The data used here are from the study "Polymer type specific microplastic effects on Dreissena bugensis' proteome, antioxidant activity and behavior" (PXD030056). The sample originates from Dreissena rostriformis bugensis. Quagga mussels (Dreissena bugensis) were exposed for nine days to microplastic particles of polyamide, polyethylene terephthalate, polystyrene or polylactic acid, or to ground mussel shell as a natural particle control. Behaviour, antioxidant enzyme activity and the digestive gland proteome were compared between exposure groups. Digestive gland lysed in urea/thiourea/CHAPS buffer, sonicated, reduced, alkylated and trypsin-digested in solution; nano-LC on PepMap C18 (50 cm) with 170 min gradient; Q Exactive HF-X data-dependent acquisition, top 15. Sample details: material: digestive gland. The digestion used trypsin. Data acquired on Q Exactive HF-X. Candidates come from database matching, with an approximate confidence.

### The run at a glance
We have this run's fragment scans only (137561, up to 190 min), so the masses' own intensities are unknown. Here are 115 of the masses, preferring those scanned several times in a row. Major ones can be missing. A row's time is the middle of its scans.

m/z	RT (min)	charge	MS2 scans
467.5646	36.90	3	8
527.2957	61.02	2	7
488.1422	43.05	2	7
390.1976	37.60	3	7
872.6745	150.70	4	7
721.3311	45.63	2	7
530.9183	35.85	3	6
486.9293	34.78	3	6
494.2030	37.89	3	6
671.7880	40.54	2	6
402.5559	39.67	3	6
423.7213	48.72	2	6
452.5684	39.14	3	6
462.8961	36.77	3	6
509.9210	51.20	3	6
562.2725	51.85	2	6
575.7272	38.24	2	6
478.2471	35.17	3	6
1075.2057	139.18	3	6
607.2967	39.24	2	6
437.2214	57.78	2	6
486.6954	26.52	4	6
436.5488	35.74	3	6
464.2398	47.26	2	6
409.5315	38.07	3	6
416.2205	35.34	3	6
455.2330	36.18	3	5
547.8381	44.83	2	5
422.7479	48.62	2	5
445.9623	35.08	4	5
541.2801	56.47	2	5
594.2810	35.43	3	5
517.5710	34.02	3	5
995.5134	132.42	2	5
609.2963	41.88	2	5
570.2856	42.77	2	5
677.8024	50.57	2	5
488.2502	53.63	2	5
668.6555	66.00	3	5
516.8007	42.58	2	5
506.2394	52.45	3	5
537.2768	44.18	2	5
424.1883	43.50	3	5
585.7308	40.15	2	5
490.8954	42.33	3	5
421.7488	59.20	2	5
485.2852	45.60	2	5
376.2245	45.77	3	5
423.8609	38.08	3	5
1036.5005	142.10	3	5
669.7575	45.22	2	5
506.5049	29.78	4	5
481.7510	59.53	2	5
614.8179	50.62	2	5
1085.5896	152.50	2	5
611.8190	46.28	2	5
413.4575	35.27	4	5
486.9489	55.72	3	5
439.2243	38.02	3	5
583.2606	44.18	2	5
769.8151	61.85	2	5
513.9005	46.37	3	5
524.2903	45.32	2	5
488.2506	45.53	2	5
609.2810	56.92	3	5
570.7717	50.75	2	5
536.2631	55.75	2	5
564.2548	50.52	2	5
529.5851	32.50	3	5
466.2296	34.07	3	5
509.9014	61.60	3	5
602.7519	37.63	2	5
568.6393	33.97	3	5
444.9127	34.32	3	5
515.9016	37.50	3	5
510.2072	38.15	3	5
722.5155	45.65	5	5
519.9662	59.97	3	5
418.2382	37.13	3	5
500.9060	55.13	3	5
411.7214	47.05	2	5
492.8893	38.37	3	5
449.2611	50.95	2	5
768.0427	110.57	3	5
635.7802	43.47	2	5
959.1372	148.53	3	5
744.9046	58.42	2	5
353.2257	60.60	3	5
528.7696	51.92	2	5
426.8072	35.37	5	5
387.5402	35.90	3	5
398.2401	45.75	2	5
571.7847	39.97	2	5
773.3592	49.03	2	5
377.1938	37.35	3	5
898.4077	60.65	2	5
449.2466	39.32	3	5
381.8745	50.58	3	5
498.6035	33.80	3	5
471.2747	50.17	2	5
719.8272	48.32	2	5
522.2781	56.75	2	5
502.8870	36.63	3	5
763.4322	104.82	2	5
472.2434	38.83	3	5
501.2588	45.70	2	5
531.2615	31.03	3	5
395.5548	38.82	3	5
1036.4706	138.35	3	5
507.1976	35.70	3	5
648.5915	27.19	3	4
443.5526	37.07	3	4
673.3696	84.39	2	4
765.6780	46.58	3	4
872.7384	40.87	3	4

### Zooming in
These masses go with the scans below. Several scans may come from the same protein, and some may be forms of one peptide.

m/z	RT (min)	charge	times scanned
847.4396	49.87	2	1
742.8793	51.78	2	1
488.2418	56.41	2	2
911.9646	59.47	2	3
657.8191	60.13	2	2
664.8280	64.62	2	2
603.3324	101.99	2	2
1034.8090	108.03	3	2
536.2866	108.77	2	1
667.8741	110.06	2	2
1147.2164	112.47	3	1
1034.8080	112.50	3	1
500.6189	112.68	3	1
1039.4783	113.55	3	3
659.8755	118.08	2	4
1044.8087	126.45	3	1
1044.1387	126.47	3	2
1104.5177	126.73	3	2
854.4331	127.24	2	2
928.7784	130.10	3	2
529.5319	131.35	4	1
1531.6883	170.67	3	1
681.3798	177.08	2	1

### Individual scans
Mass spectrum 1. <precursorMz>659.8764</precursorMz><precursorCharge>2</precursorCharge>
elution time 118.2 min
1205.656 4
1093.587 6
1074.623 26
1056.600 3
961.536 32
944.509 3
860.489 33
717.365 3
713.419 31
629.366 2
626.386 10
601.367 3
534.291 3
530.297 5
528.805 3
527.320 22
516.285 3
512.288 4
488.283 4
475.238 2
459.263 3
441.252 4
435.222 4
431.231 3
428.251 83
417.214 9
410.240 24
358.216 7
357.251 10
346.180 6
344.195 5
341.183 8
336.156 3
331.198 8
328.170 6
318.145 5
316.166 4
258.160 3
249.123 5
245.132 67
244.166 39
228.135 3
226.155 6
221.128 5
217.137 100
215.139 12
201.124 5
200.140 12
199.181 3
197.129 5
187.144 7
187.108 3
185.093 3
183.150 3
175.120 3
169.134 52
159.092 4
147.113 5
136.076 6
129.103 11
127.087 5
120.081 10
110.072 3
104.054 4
Candidate peptides:
1. IMLTFSVVPSPK (prob. 0.99)
Peak identities: 147.113 is y1, 244.166 is y2, 331.198 is y3, 428.251 is y4, 527.320 is y5, 626.386 is y6, 713.419 is y7, 860.489 is y8, 961.536 is y9, 1074.623 is y10, 1205.656 is y11, 245.132 is b2, 358.216 is b3, 459.263 is b4, 129.103 is y1-H2O, 226.155 is y2-H2O, 410.240 is y4-H2O, 944.509 is y9-NH3, 1056.600 is y10-H2O, 528.805 is y10-H2O++, 441.252 is b4-H2O, 217.137 is a2, 169.134 is VP-CO internal, 185.093 is PS internal, 187.108 is SV internal, 187.144 is LT-CO internal, 197.129 is VP internal, 215.139 is LT internal, 221.128 is TF-CO internal, 249.123 is TF internal, 318.145 is TFS-H2O internal, 328.170 is MLT-H2O internal, 336.156 is TFS internal, 346.180 is MLT internal, 435.222 is TFSV internal, 104.054 is imm M, 120.081 is imm F

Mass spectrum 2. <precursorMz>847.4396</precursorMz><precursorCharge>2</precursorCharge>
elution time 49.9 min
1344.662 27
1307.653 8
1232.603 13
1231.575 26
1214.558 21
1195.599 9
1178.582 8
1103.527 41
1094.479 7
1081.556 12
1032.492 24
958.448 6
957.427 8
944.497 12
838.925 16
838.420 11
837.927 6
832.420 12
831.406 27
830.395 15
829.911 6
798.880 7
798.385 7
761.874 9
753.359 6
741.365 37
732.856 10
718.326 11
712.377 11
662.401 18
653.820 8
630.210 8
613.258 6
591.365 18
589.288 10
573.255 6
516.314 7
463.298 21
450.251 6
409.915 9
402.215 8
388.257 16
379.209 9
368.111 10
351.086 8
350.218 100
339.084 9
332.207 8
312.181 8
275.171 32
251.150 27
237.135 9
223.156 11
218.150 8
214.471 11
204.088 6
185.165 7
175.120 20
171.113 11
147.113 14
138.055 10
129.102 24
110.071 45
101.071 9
Candidate peptides:
1. IVHIQAGQC[Carbamidomethyl]GNQIGAK (prob. 0.50)
2. IVHLQAGQC[Carbamidomethyl]GNQIGAK (prob. 0.50)
Peak identities (best match): 147.113 is y1, 218.150 is y2, 275.171 is y3, 388.257 is y4, 516.314 is y5, 1032.492 is y10, 1103.527 is y11, 1231.575 is y12, 1344.662 is y13, 741.365 is y14++, 350.218 is b3, 463.298 is b4, 591.365 is b5, 662.401 is b6, 1178.582 is b11, 653.820 is b12++, 129.102 is y1-H2O, 830.395 is y8-NH3, 958.448 is y9-NH3, 1214.558 is y12-NH3, 732.856 is y14-NH3++, 332.207 is b3-H2O, 185.165 is a2, 838.925 is p-NH3++, 171.113 is IG internal, 223.156 is HI-CO internal, 237.135 is VH internal, 251.150 is HI internal, 379.209 is HIQ internal, 101.071 is imm Q, 110.071 is imm H

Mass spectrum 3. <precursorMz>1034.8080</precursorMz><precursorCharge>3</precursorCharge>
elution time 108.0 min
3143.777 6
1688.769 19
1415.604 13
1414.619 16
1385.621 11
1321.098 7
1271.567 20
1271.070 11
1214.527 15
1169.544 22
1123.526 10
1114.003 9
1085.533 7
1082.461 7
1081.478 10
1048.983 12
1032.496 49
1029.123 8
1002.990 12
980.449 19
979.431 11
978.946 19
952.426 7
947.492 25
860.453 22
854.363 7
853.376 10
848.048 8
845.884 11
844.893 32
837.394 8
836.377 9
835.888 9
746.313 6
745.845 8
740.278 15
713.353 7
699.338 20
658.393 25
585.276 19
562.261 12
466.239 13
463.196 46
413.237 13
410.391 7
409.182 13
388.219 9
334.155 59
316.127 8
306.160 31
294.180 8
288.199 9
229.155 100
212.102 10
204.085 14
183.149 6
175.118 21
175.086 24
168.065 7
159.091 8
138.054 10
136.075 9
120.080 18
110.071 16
Candidate peptides:
1. FWEVISDEHGVDPTGTYHGDSDLQLER (prob. 0.99)
Peak identities: 175.118 is y1, 658.393 is y5, 860.453 is y7, 1032.496 is y9, 1169.544 is y10, 585.276 is y10++, 745.845 is y13++, 1688.769 is y15, 844.893 is y15++, 980.449 is y18++, 1048.983 is y19++, 1214.527 is y22++, 1271.070 is y23++, 334.155 is b2, 463.196 is b3, 562.261 is b4, 1414.619 is b12, 835.888 is y15-H2O++, 836.377 is y15-NH3++, 306.160 is a2, 1029.123 is p-NH3+++, 316.127 is WE internal, 409.182 is HGVD internal, 110.071 is imm H, 120.080 is imm F, 136.075 is imm Y, 159.091 is imm W, 1271.567 is y23++ isotope

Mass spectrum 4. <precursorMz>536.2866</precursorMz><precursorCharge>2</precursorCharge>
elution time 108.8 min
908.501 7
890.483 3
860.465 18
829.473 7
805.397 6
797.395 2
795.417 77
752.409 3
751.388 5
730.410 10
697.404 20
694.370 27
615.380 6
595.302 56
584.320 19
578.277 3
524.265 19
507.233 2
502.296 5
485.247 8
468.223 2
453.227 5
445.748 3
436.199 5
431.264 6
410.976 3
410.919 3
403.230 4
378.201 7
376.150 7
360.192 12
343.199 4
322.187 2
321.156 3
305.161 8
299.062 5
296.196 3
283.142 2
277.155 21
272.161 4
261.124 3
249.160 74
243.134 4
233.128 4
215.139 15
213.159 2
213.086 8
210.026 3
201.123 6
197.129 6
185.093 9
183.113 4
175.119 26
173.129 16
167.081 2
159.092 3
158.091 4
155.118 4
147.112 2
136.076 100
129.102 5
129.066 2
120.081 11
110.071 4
Candidate peptides:
1. YLTVAAMFR (prob. 0.99)
Peak identities: 175.119 is y1, 322.187 is y2, 453.227 is y3, 524.265 is y4, 595.302 is y5, 694.370 is y6, 795.417 is y7, 908.501 is y8, 277.155 is b2, 378.201 is b3, 158.091 is y1-NH3, 305.161 is y2-NH3, 436.199 is y3-NH3, 507.233 is y4-NH3, 578.277 is y5-NH3, 890.483 is y8-H2O, 445.748 is y8-H2O++, 360.192 is b3-H2O, 249.160 is a2, 173.129 is TV-CO internal, 183.113 is TV-H2O internal, 197.129 is LT-H2O internal, 201.123 is TV internal, 215.139 is LT internal, 272.161 is TVA internal, 343.199 is TVAA internal, 120.081 is imm F, 136.076 is imm Y

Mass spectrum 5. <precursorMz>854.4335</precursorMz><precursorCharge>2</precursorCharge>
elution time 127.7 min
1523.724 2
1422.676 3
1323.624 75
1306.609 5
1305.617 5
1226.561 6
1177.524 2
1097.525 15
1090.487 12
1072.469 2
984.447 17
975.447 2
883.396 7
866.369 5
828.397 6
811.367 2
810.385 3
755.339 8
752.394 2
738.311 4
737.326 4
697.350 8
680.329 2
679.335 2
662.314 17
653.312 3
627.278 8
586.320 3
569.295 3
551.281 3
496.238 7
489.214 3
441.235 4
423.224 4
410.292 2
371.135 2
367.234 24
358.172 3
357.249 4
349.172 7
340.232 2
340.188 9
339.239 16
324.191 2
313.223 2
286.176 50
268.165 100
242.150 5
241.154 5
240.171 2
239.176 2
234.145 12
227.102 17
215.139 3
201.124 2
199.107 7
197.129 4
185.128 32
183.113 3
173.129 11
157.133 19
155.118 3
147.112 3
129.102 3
Candidate peptides:
1. ALTVPELTQQMFDSK (prob. 0.99)
Peak identities: 147.112 is y1, 234.145 is y2, 349.172 is y3, 496.238 is y4, 627.278 is y5, 755.339 is y6, 883.396 is y7, 984.447 is y8, 1097.525 is y9, 1226.561 is y10, 1323.624 is y11, 662.314 is y11++, 1422.676 is y12, 1523.724 is y13, 185.128 is b2, 286.176 is b3, 129.102 is y1-H2O, 737.326 is y6-H2O, 738.311 is y6-NH3, 866.369 is y7-NH3, 1305.617 is y11-H2O, 1306.609 is y11-NH3, 653.312 is y11-H2O++, 268.165 is b3-H2O, 367.234 is b4-H2O, 157.133 is a2, 173.129 is TV-CO internal, 183.113 is TV-H2O internal, 197.129 is VP internal, 199.107 is PE-CO internal, 201.124 is TV internal, 215.139 is LT internal, 227.102 is PE internal, 340.188 is PEL internal, 358.172 is TQQ internal, 441.235 is PELT internal, 489.214 is TQQM internal, 569.295 is PELTQ internal, 697.350 is PELTQQ internal

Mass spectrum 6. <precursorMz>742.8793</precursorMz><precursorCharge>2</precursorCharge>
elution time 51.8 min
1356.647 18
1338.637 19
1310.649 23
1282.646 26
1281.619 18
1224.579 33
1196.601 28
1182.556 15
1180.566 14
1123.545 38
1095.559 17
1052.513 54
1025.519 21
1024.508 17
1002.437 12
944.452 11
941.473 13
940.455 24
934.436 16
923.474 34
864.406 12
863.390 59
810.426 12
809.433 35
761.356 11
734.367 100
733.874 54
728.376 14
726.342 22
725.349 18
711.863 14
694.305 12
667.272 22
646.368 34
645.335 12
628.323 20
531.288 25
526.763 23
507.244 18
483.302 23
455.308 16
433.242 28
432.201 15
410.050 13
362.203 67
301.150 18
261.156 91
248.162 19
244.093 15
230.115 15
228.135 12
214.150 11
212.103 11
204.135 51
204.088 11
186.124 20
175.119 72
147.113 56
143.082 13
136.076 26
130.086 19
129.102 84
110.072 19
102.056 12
Candidate peptides:
1. RINVYYNEATGGK (prob. 0.99)
Peak identities: 147.113 is y1, 204.135 is y2, 261.156 is y3, 362.203 is y4, 433.242 is y5, 1002.437 is y9, 483.302 is b4, 646.368 is b5, 809.433 is b6, 923.474 is b7, 1052.513 is b8, 526.763 is b8++, 1123.545 is b9, 1224.579 is b10, 1281.619 is b11, 1338.637 is b12, 129.102 is y1-H2O, 130.086 is y1-NH3, 186.124 is y2-H2O, 1310.649 is y12-H2O, 455.308 is a4, 1095.559 is a9, 1196.601 is a10, 733.874 is p-H2O++, 734.367 is p-NH3++, 212.103 is ATG-H2O internal, 228.135 is IN internal, 230.115 is ATG internal, 244.093 is NE internal, 102.056 is imm E, 136.076 is imm Y

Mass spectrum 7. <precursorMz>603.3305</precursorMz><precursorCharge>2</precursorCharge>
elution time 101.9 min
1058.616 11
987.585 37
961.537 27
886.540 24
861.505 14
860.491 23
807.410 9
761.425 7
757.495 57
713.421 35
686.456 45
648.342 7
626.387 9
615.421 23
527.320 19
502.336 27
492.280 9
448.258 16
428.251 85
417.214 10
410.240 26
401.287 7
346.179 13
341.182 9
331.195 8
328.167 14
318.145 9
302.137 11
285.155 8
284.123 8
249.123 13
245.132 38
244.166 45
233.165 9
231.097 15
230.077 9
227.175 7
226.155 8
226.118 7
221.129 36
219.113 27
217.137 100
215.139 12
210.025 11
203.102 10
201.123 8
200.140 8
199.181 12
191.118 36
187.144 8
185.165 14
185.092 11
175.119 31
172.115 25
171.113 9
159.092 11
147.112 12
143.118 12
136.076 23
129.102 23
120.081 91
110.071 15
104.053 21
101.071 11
Compared with scan 1, the neutral mass is about 113.09 Da lighter. The peaks in common include scan 1's y2, y3, y4, y5, y6, y7, y8 and y9. Moved by the same mass: scan 1's b4 to 346.179 (b3 here).
Candidate peptides:
1. MLTFSVVPSPK (prob. 0.99)
Peak identities: 147.112 is y1, 244.166 is y2, 331.195 is y3, 428.251 is y4, 527.320 is y5, 626.387 is y6, 713.421 is y7, 860.491 is y8, 961.537 is y9, 245.132 is b2, 346.179 is b3, 129.102 is y1-H2O, 226.155 is y2-H2O, 410.240 is y4-H2O, 328.167 is b3-H2O, 217.137 is a2, 185.092 is PS internal, 187.144 is LT-CO internal, 215.139 is LT internal, 221.129 is TF-CO internal, 249.123 is TF internal, 104.053 is imm M, 120.081 is imm F

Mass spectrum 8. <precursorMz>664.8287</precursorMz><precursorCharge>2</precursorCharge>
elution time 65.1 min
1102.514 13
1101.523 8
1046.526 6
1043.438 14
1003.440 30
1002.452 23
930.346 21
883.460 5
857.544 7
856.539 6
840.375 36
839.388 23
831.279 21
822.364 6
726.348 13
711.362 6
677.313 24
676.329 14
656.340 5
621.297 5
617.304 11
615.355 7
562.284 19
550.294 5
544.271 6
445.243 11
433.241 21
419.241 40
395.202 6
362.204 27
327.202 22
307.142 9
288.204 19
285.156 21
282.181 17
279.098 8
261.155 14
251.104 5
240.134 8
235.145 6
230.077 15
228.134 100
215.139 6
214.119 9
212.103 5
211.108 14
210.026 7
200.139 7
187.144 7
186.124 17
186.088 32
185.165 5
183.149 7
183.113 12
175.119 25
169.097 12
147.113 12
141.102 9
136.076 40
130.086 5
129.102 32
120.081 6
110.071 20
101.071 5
Relative to scan 6, the neutral mass is about 156.10 Da lighter. Shared peaks include that scan's y1, y3, y4, y5 and y9. Moved by the same mass: scan 6's b4 to 327.202 (b3 here).
Candidate peptides:
1. INVYYNEATGGK (prob. 0.99)
Peak identities: 147.113 is y1, 261.155 is y3, 362.204 is y4, 433.241 is y5, 562.284 is y6, 676.329 is y7, 839.388 is y8, 1002.452 is y9, 1101.523 is y10, 228.134 is b2, 327.202 is b3, 129.102 is y1-H2O, 130.086 is y1-NH3, 186.124 is y2-H2O, 544.271 is y6-H2O, 822.364 is y8-NH3, 211.108 is b2-NH3, 200.139 is a2, 136.076 is imm Y

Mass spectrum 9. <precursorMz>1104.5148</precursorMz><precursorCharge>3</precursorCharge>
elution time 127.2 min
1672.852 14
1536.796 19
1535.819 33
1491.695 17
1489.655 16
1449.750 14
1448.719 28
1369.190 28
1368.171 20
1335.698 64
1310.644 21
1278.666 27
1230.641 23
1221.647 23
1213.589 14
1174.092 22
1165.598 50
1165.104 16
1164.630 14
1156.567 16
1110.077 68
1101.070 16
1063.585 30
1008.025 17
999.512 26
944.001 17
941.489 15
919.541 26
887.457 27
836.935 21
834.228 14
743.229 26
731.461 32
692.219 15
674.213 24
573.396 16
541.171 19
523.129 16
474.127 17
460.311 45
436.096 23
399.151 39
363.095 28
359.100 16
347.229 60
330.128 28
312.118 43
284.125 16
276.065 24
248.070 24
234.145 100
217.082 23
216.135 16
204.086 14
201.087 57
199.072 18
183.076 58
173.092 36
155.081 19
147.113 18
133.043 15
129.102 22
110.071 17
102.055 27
Candidate peptides: none found

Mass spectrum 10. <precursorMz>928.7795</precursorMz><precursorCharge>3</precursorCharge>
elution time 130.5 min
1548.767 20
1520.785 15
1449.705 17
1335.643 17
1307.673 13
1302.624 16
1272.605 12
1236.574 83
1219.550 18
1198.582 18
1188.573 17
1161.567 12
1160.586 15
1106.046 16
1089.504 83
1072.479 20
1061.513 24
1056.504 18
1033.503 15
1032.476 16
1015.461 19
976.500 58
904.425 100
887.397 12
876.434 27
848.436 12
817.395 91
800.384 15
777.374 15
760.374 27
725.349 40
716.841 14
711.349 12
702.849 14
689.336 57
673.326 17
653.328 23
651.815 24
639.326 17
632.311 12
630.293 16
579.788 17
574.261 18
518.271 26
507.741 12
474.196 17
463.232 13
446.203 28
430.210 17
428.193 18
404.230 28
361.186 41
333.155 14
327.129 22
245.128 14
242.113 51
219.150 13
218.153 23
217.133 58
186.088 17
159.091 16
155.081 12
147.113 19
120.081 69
Candidate peptides:
1. SGPFGQVFRPDNFVFGQSGAGNNWAK (prob. 0.99)
Peak identities: 147.113 is y1, 218.153 is y2, 404.230 is y3, 518.271 is y4, 632.311 is y5, 689.336 is y6, 760.374 is y7, 817.395 is y8, 904.425 is y9, 1032.476 is y10, 1089.504 is y11, 1236.574 is y12, 1335.643 is y13, 1056.504 is y19++, 1106.046 is y20++, 1198.582 is y22++, 242.113 is b3, 446.203 is b5, 574.261 is b6, 673.326 is b7, 976.500 is b9, 1188.573 is b11, 1302.624 is b12, 651.815 is b12++, 1449.705 is b13, 725.349 is b13++, 1548.767 is b14, 887.397 is y9-NH3, 1015.461 is y10-NH3, 507.741 is y10-H2O++, 1072.479 is y11-NH3, 1219.550 is y12-NH3, 1161.567 is y21-NH3++, 428.193 is b5-H2O, 716.841 is b13-NH3++, 1160.586 is a11, 155.081 is GP internal, 186.088 is GQ internal, 217.133 is PF-CO internal, 245.128 is PF internal, 327.129 is PDN internal, 333.155 is FGQ internal, 361.186 is NFV internal, 430.210 is PFGQ internal, 474.196 is PDNF internal, 120.081 is imm F, 159.091 is imm W

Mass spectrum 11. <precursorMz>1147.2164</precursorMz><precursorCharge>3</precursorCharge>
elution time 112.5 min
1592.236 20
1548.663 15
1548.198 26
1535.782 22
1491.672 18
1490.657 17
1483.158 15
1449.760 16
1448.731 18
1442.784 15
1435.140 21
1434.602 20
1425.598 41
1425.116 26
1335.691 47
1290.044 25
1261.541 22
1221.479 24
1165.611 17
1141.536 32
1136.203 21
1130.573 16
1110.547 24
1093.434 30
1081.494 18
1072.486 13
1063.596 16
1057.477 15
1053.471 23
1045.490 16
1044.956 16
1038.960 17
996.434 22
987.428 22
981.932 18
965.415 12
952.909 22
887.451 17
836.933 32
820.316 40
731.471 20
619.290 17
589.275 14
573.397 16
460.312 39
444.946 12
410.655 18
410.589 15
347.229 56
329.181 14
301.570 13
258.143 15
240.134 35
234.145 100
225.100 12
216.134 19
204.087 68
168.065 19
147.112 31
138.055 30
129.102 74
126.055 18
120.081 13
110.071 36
Candidate peptides: no reliable match

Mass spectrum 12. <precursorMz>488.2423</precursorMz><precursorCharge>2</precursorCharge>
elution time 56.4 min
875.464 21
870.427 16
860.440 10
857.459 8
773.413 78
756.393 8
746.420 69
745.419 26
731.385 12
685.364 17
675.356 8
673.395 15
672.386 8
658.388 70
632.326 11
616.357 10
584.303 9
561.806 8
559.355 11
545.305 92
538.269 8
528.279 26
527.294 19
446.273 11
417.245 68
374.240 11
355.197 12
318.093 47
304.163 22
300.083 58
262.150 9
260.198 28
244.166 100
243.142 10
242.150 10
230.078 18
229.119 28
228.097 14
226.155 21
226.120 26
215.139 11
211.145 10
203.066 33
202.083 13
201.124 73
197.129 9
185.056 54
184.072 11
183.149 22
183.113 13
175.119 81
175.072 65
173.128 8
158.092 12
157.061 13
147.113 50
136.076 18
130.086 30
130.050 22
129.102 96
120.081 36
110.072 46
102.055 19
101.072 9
Against scan 3, this peptide measures about 2126.93 Da lighter. Recurring here: that scan's y1, y5 and y7.
Candidate peptides:
1. DSDLQLER (prob. 0.99)
Peak identities: 175.119 is y1, 304.163 is y2, 417.245 is y3, 545.305 is y4, 658.388 is y5, 773.413 is y6, 860.440 is y7, 203.066 is b2, 318.093 is b3, 158.092 is y1-NH3, 527.294 is y4-H2O, 528.279 is y4-NH3, 756.393 is y6-NH3, 185.056 is b2-H2O, 300.083 is b3-H2O, 175.072 is a2, 201.124 is DL-CO internal, 229.119 is DL internal, 242.150 is LQ internal, 101.072 is imm Q, 102.055 is imm E

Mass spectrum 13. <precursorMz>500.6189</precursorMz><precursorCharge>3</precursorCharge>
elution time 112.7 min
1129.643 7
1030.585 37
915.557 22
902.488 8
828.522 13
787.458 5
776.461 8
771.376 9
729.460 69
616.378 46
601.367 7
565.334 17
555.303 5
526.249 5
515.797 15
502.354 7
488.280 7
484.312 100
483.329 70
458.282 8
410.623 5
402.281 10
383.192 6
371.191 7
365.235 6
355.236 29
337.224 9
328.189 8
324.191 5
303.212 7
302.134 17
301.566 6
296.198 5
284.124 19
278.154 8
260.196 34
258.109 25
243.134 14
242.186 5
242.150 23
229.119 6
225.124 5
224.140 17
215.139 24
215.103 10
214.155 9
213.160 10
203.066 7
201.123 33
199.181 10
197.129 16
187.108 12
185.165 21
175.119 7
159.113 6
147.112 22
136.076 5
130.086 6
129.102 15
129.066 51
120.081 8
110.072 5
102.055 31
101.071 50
Candidate peptides:
1. GAELVDSVLDVVRK (prob. 0.99)
Peak identities: 147.112 is y1, 303.212 is y2, 402.281 is y3, 616.378 is y5, 729.460 is y6, 365.235 is y6++, 828.522 is y7, 915.557 is y8, 458.282 is y8++, 1030.585 is y9, 515.797 is y9++, 1129.643 is y10, 565.334 is y10++, 129.066 is b2, 258.109 is b3, 371.191 is b4, 129.102 is y1-H2O, 130.086 is y1-NH3, 101.071 is a2, 284.124 is VDS-H2O internal, 302.134 is VDS internal, 102.055 is imm E

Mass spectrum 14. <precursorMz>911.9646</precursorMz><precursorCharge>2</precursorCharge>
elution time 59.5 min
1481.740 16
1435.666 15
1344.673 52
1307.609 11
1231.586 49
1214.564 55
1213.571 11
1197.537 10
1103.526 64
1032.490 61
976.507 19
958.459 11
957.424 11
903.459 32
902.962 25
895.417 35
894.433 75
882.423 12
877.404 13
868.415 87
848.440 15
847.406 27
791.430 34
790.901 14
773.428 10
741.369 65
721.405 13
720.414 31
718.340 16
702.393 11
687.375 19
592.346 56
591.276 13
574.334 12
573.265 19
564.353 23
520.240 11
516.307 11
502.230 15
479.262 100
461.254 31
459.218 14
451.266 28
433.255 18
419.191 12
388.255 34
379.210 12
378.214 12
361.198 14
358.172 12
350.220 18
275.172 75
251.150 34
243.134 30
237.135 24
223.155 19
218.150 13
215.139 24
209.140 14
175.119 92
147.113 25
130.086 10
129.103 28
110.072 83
Candidate peptides:
1. EIVHIQAGQC[Carbamidomethyl]GNQIGAK (prob. 0.50)
2. EIVHLQAGQC[Carbamidomethyl]GNQIGAK (prob. 0.50)
Peak identities (best match): 147.113 is y1, 218.150 is y2, 275.172 is y3, 388.255 is y4, 516.307 is y5, 687.375 is y7, 847.406 is y8, 1032.490 is y10, 1103.526 is y11, 1231.586 is y12, 1344.673 is y13, 1481.740 is y14, 741.369 is y14++, 790.901 is y15++, 243.134 is b2, 479.262 is b4, 592.346 is b5, 1307.609 is b12, 1435.666 is b13, 718.340 is b13++, 129.103 is y1-H2O, 130.086 is y1-NH3, 1214.564 is y12-NH3, 461.254 is b4-H2O, 574.334 is b5-H2O, 702.393 is b6-H2O, 773.428 is b7-H2O, 215.139 is a2, 451.266 is a4, 564.353 is a5, 902.962 is p-H2O++, 903.459 is p-NH3++, 209.140 is VH-CO internal, 223.155 is HI-CO internal, 237.135 is VH internal, 251.150 is HI internal, 350.220 is IVH internal, 379.210 is HIQ internal, 110.072 is imm H

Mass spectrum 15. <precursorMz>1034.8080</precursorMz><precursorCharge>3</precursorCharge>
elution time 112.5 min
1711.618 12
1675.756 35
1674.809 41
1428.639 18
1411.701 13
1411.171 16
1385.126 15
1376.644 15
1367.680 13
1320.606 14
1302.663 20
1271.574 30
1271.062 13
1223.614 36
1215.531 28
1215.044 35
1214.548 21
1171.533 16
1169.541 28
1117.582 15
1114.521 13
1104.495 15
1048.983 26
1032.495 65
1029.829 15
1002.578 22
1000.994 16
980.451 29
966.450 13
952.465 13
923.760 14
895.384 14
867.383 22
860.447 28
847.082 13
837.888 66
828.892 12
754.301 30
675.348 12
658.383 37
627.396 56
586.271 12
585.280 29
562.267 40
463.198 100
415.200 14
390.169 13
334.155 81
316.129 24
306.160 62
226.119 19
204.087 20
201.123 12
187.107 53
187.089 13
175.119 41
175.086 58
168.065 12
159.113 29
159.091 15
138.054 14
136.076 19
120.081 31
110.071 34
Candidate peptides: unidentified

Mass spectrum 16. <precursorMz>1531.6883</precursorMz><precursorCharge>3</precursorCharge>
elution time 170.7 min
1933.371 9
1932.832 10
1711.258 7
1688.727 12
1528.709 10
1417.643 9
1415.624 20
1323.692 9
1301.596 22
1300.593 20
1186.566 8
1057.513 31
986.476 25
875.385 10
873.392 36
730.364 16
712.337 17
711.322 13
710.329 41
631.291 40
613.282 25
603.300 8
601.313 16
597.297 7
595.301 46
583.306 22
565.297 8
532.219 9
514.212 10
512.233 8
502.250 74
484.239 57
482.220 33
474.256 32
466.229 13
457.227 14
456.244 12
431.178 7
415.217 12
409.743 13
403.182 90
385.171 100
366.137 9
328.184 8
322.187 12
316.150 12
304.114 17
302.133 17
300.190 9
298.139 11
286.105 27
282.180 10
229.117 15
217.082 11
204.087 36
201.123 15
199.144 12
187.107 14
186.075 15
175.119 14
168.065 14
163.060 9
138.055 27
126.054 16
Candidate peptides: none found

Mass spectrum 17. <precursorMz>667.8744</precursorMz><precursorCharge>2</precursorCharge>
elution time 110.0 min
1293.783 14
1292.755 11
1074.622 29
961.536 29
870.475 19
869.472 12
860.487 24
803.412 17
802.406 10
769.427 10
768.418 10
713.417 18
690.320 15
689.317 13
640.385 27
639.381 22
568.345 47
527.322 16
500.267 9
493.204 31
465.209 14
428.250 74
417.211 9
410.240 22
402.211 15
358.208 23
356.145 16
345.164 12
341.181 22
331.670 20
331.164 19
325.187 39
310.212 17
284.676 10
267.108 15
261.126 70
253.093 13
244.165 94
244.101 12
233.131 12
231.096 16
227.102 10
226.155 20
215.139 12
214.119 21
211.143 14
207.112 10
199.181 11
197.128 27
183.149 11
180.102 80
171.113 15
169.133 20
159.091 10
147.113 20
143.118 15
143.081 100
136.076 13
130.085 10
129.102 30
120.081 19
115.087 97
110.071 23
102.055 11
Relative to scan 1, this peptide measures about 16.00 Da heavier. The peaks in common include that scan's y1, y2, y4, y5, y7, y8, y9 and y10. Shifted by that mass: scan 1's b2 to 261.126.
Candidate peptides:
1. IM[Oxidation]LTFSVVPSPK (prob. 0.99)
Peak identities: 147.113 is y1, 244.165 is y2, 428.250 is y4, 527.322 is y5, 713.417 is y7, 860.487 is y8, 961.536 is y9, 1074.622 is y10, 261.126 is b2, 129.102 is y1-H2O, 130.085 is y1-NH3, 226.155 is y2-H2O, 410.240 is y4-H2O, 197.128 is b2-CH4SO, 310.212 is b3-CH4SO, 233.131 is a2, 120.081 is imm F

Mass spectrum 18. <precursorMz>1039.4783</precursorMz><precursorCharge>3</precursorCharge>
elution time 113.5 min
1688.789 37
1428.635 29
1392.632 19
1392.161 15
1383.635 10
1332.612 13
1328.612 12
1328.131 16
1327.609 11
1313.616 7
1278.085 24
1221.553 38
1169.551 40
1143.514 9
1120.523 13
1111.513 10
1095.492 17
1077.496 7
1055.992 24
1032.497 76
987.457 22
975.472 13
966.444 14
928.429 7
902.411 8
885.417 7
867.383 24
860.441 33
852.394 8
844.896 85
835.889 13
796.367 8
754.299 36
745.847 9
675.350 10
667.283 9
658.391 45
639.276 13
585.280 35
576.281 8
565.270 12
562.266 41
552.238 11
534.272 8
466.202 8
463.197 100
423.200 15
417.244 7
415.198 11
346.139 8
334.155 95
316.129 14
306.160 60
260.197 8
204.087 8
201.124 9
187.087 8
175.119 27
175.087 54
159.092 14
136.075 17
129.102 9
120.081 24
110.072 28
Compared with scan 12, the neutral mass is about 2140.94 Da heavier. Shared peaks include scan 12's y1, y3, y5 and y7.
Candidate peptides:
1. FWEVISDEHGIDPTGTYHGDSDLQLER (prob. 0.99)
Peak identities: 175.119 is y1, 417.244 is y3, 658.391 is y5, 860.441 is y7, 975.472 is y8, 1032.497 is y9, 1169.551 is y10, 585.280 is y10++, 1332.612 is y11, 745.847 is y13++, 796.367 is y14++, 1688.789 is y15, 844.896 is y15++, 902.411 is y16++, 987.457 is y18++, 1055.992 is y19++, 1120.523 is y20++, 1221.553 is y22++, 1278.085 is y23++, 1327.609 is y24++, 885.417 is y24+++, 928.429 is y25+++, 334.155 is b2, 463.197 is b3, 562.266 is b4, 675.350 is b5, 1143.514 is b9, 1313.616 is b11, 1428.635 is b12, 576.281 is y10-H2O++, 835.889 is y15-H2O++, 1111.513 is y20-H2O++, 1383.635 is y25-NH3++, 306.160 is a2, 534.272 is a4, 201.124 is IS internal, 316.129 is WE internal, 415.198 is WEV internal, 423.200 is HGID internal, 110.072 is imm H, 120.081 is imm F, 136.075 is imm Y, 159.092 is imm W

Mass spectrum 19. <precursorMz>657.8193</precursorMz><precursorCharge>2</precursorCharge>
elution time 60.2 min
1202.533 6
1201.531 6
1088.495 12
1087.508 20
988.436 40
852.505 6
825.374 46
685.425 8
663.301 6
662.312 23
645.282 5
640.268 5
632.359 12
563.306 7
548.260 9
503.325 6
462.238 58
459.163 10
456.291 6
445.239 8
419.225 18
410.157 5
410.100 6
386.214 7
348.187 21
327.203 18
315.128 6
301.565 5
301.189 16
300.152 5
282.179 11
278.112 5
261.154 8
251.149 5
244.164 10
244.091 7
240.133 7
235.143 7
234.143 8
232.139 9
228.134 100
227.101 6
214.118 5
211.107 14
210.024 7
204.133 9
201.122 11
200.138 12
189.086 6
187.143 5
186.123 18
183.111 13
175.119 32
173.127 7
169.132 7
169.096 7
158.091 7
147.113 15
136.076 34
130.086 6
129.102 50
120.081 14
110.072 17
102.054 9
Candidate peptides:
1. INVYYNEASGGK (prob. 0.99)
Peak identities: 147.113 is y1, 204.133 is y2, 261.154 is y3, 348.187 is y4, 419.225 is y5, 548.260 is y6, 662.312 is y7, 825.374 is y8, 988.436 is y9, 1087.508 is y10, 1201.531 is y11, 228.134 is b2, 327.203 is b3, 129.102 is y1-H2O, 130.086 is y1-NH3, 186.123 is y2-H2O, 645.282 is y7-NH3, 211.107 is b2-NH3, 200.138 is a2, 214.118 is NV internal, 244.091 is NE internal, 278.112 is YN internal, 315.128 is NEA internal, 102.054 is imm E, 136.076 is imm Y, 1202.533 is y11 isotope

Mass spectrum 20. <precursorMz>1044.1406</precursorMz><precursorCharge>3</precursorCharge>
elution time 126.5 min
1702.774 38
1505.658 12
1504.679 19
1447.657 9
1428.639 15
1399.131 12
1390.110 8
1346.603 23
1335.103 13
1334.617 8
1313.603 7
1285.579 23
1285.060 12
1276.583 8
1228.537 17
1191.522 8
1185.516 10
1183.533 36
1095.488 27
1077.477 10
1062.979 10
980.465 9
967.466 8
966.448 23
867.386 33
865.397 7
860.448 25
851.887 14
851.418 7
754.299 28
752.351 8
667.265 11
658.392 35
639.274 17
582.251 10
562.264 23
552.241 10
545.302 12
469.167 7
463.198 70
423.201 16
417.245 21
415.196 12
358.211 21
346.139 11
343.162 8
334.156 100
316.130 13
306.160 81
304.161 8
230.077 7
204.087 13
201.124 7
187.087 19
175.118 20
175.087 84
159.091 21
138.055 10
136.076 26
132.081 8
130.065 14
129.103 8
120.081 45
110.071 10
Against scan 12, the neutral mass is about 2154.93 Da heavier. Recurring here: scan 12's y1, y2, y3, y4, y5 and y7.
Candidate peptides:
1. FWEVISDEHGIDPTGS[Formyl]YHGDSDLQLER (prob. 0.80)
2. another sequence or form (prob. 0.20)
Peak identities: 175.118 is y1, 304.161 is y2, 417.245 is y3, 545.302 is y4, 658.392 is y5, 860.448 is y7, 1447.657 is y12, 1504.679 is y13, 1702.774 is y15, 851.887 is y15++, 1062.979 is y19++, 1228.537 is y22++, 1285.060 is y23++, 1334.617 is y24++, 1399.131 is y25++, 334.156 is b2, 463.198 is b3, 562.264 is b4, 1313.603 is b11, 1428.639 is b12, 1276.583 is y23-NH3++, 1390.110 is y25-H2O++, 306.160 is a2, 201.124 is IS internal, 316.130 is WE internal, 415.196 is WEV internal, 423.201 is HGID internal, 469.167 is SDEH internal, 110.071 is imm H, 120.081 is imm F, 136.076 is imm Y, 159.091 is imm W

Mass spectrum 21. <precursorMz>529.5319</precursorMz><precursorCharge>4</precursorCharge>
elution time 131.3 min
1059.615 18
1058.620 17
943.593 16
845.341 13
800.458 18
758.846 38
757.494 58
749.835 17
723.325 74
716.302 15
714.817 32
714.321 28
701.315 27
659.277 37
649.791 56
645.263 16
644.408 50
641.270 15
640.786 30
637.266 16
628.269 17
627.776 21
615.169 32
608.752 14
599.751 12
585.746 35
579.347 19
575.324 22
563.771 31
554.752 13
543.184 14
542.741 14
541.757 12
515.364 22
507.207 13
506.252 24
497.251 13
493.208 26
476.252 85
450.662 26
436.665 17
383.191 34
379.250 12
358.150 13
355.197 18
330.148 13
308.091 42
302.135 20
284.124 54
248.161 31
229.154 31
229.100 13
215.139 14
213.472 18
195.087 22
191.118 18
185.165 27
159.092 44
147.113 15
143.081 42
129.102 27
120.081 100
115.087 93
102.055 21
Candidate peptides: not identified

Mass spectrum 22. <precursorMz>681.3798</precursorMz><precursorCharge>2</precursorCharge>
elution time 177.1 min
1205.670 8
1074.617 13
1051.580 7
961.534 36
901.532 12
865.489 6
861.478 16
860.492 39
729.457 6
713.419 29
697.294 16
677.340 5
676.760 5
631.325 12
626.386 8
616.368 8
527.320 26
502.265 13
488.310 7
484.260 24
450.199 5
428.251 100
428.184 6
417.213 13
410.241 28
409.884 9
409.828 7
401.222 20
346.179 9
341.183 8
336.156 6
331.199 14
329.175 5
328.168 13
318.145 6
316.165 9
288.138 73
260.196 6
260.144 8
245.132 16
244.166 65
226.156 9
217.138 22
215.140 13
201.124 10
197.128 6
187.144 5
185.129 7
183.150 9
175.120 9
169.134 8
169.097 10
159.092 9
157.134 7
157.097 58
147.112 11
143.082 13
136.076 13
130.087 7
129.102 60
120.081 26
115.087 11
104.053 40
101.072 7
Relative to scan 1, the neutral mass is about 43.01 Da heavier. Recurring here: that scan's y4, y5, y6, y7, y8, y9, y10 and y11. Shifted by that mass: that scan's b2 to 288.138, b3 to 401.222, b4 to 502.265.
Candidate peptides:
1. [Carbamyl]-IMLTFSVVPSPK (prob. 0.90)
Peak identities: 147.112 is y1, 244.166 is y2, 331.199 is y3, 428.251 is y4, 527.320 is y5, 626.386 is y6, 713.419 is y7, 860.492 is y8, 961.534 is y9, 1074.617 is y10, 1205.670 is y11, 157.097 is b1, 288.138 is b2, 401.222 is b3, 502.265 is b4, 130.087 is y1-NH3, 226.156 is y2-H2O, 410.241 is y4-H2O, 484.260 is b4-H2O, 631.325 is b5-H2O, 129.102 is a1, 260.144 is a2, 169.134 is VP-CO internal, 187.144 is LT-CO internal, 197.128 is VP internal, 215.140 is LT internal, 217.138 is ML-CO internal, 245.132 is ML internal, 318.145 is TFS-H2O internal, 328.168 is MLT-H2O internal, 336.156 is TFS internal, 346.179 is MLT internal, 104.053 is imm M, 120.081 is imm F

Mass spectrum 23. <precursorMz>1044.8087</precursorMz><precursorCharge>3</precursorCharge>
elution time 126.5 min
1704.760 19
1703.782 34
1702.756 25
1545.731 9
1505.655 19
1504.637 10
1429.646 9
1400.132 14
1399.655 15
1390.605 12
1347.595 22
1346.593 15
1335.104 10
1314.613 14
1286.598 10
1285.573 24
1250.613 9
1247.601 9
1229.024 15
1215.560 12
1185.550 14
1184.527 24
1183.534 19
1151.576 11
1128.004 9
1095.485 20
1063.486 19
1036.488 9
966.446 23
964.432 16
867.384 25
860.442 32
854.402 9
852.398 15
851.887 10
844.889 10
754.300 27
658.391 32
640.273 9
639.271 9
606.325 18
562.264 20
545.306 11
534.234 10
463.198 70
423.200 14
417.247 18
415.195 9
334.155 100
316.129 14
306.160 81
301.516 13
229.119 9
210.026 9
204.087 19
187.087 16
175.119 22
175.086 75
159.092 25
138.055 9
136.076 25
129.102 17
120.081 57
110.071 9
Candidate peptides:
1. FWEVISDEHGIDPTGTYH[Oxidation]GDSDLQLER (prob. 0.35)
2. another sequence or form (prob. 0.65)
Peak identities: 175.119 is y1, 417.247 is y3, 545.306 is y4, 658.391 is y5, 860.442 is y7, 1185.550 is y10, 1704.760 is y15, 1400.132 is y25++, 334.155 is b2, 463.198 is b3, 562.264 is b4, 1128.004 is b20-H2O++, 1229.024 is b22-H2O++, 1285.573 is b23-H2O++, 306.160 is a2, 229.119 is EV internal, 316.129 is WE internal, 415.195 is WEV internal, 423.200 is HGID internal, 110.071 is imm H, 120.081 is imm F, 136.076 is imm Y, 159.092 is imm W

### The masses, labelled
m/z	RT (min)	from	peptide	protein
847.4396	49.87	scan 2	IVHIQAGQC[Carbamidomethyl]GNQIGAK (I or L uncertain)	Tubulin beta chain (A0A9D4K891)
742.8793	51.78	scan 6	RINVYYNEATGGK	Tubulin beta chain (A0A9D4K891)
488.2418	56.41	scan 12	DSDLQLER	Tubulin beta chain (A0A9D4K891)
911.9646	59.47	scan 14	EIVHIQAGQC[Carbamidomethyl]GNQIGAK (I or L uncertain)	Tubulin beta chain (A0A9D4K891)
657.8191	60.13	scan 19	INVYYNEASGGK	a variant or close relative of Tubulin beta chain (A0A9D4K891)
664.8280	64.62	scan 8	INVYYNEATGGK	Tubulin beta chain (A0A9D4K891)
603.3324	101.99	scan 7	MLTFSVVPSPK	Tubulin beta chain (A0A9D4K891)
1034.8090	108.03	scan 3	FWEVISDEHGVDPTGTYHGDSDLQLER	a variant or close relative of Tubulin beta chain (A0A9D4K891)
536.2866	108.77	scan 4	YLTVAAMFR	a variant or close relative of Tubulin beta chain (A0A9D4K891)
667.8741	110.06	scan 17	IM[Oxidation]LTFSVVPSPK	Tubulin beta chain (A0A9D4K891)
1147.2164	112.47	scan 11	unlabelled	-
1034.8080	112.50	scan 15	unlabelled	-
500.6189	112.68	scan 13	GAELVDSVLDVVRK	Tubulin beta chain (A0A9D4K891)
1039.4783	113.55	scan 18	FWEVISDEHGIDPTGTYHGDSDLQLER	Tubulin beta chain (A0A9D4K891)
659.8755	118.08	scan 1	IMLTFSVVPSPK	Tubulin beta chain (A0A9D4K891)
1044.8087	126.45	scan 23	FWEVISDEHGIDPTGTYH[Oxidation]GDSDLQLER (only a guess)	Tubulin beta chain (A0A9D4K891), if the peptide is right
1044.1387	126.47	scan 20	FWEVISDEHGIDPTGS[Formyl]YHGDSDLQLER (uncertain)	a variant or close relative of Tubulin beta chain (A0A9D4K891), if the peptide is right
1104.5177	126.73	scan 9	unlabelled	-
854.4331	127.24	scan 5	ALTVPELTQQMFDSK	a variant or close relative of Tubulin beta chain (A0A9D4K891)
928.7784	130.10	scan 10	SGPFGQVFRPDNFVFGQSGAGNNWAK	a variant or close relative of Tubulin beta chain (A0A9D4K891)
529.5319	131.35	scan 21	unlabelled	-
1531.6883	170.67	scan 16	unlabelled	-
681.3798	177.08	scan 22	[Carbamyl]-IMLTFSVVPSPK	Tubulin beta chain (A0A9D4K891)

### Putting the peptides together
- Scans 1, 2, 3, 4, 5, 6, 7, 8, 10, 12, 13, 14, 17, 18, 19 and 22: 14 peptides of Tubulin beta chain (DPMN_108110, A0A9D4K891, Dreissena polymorpha) or of its close relatives. Scans 20 and 23 may belong here too.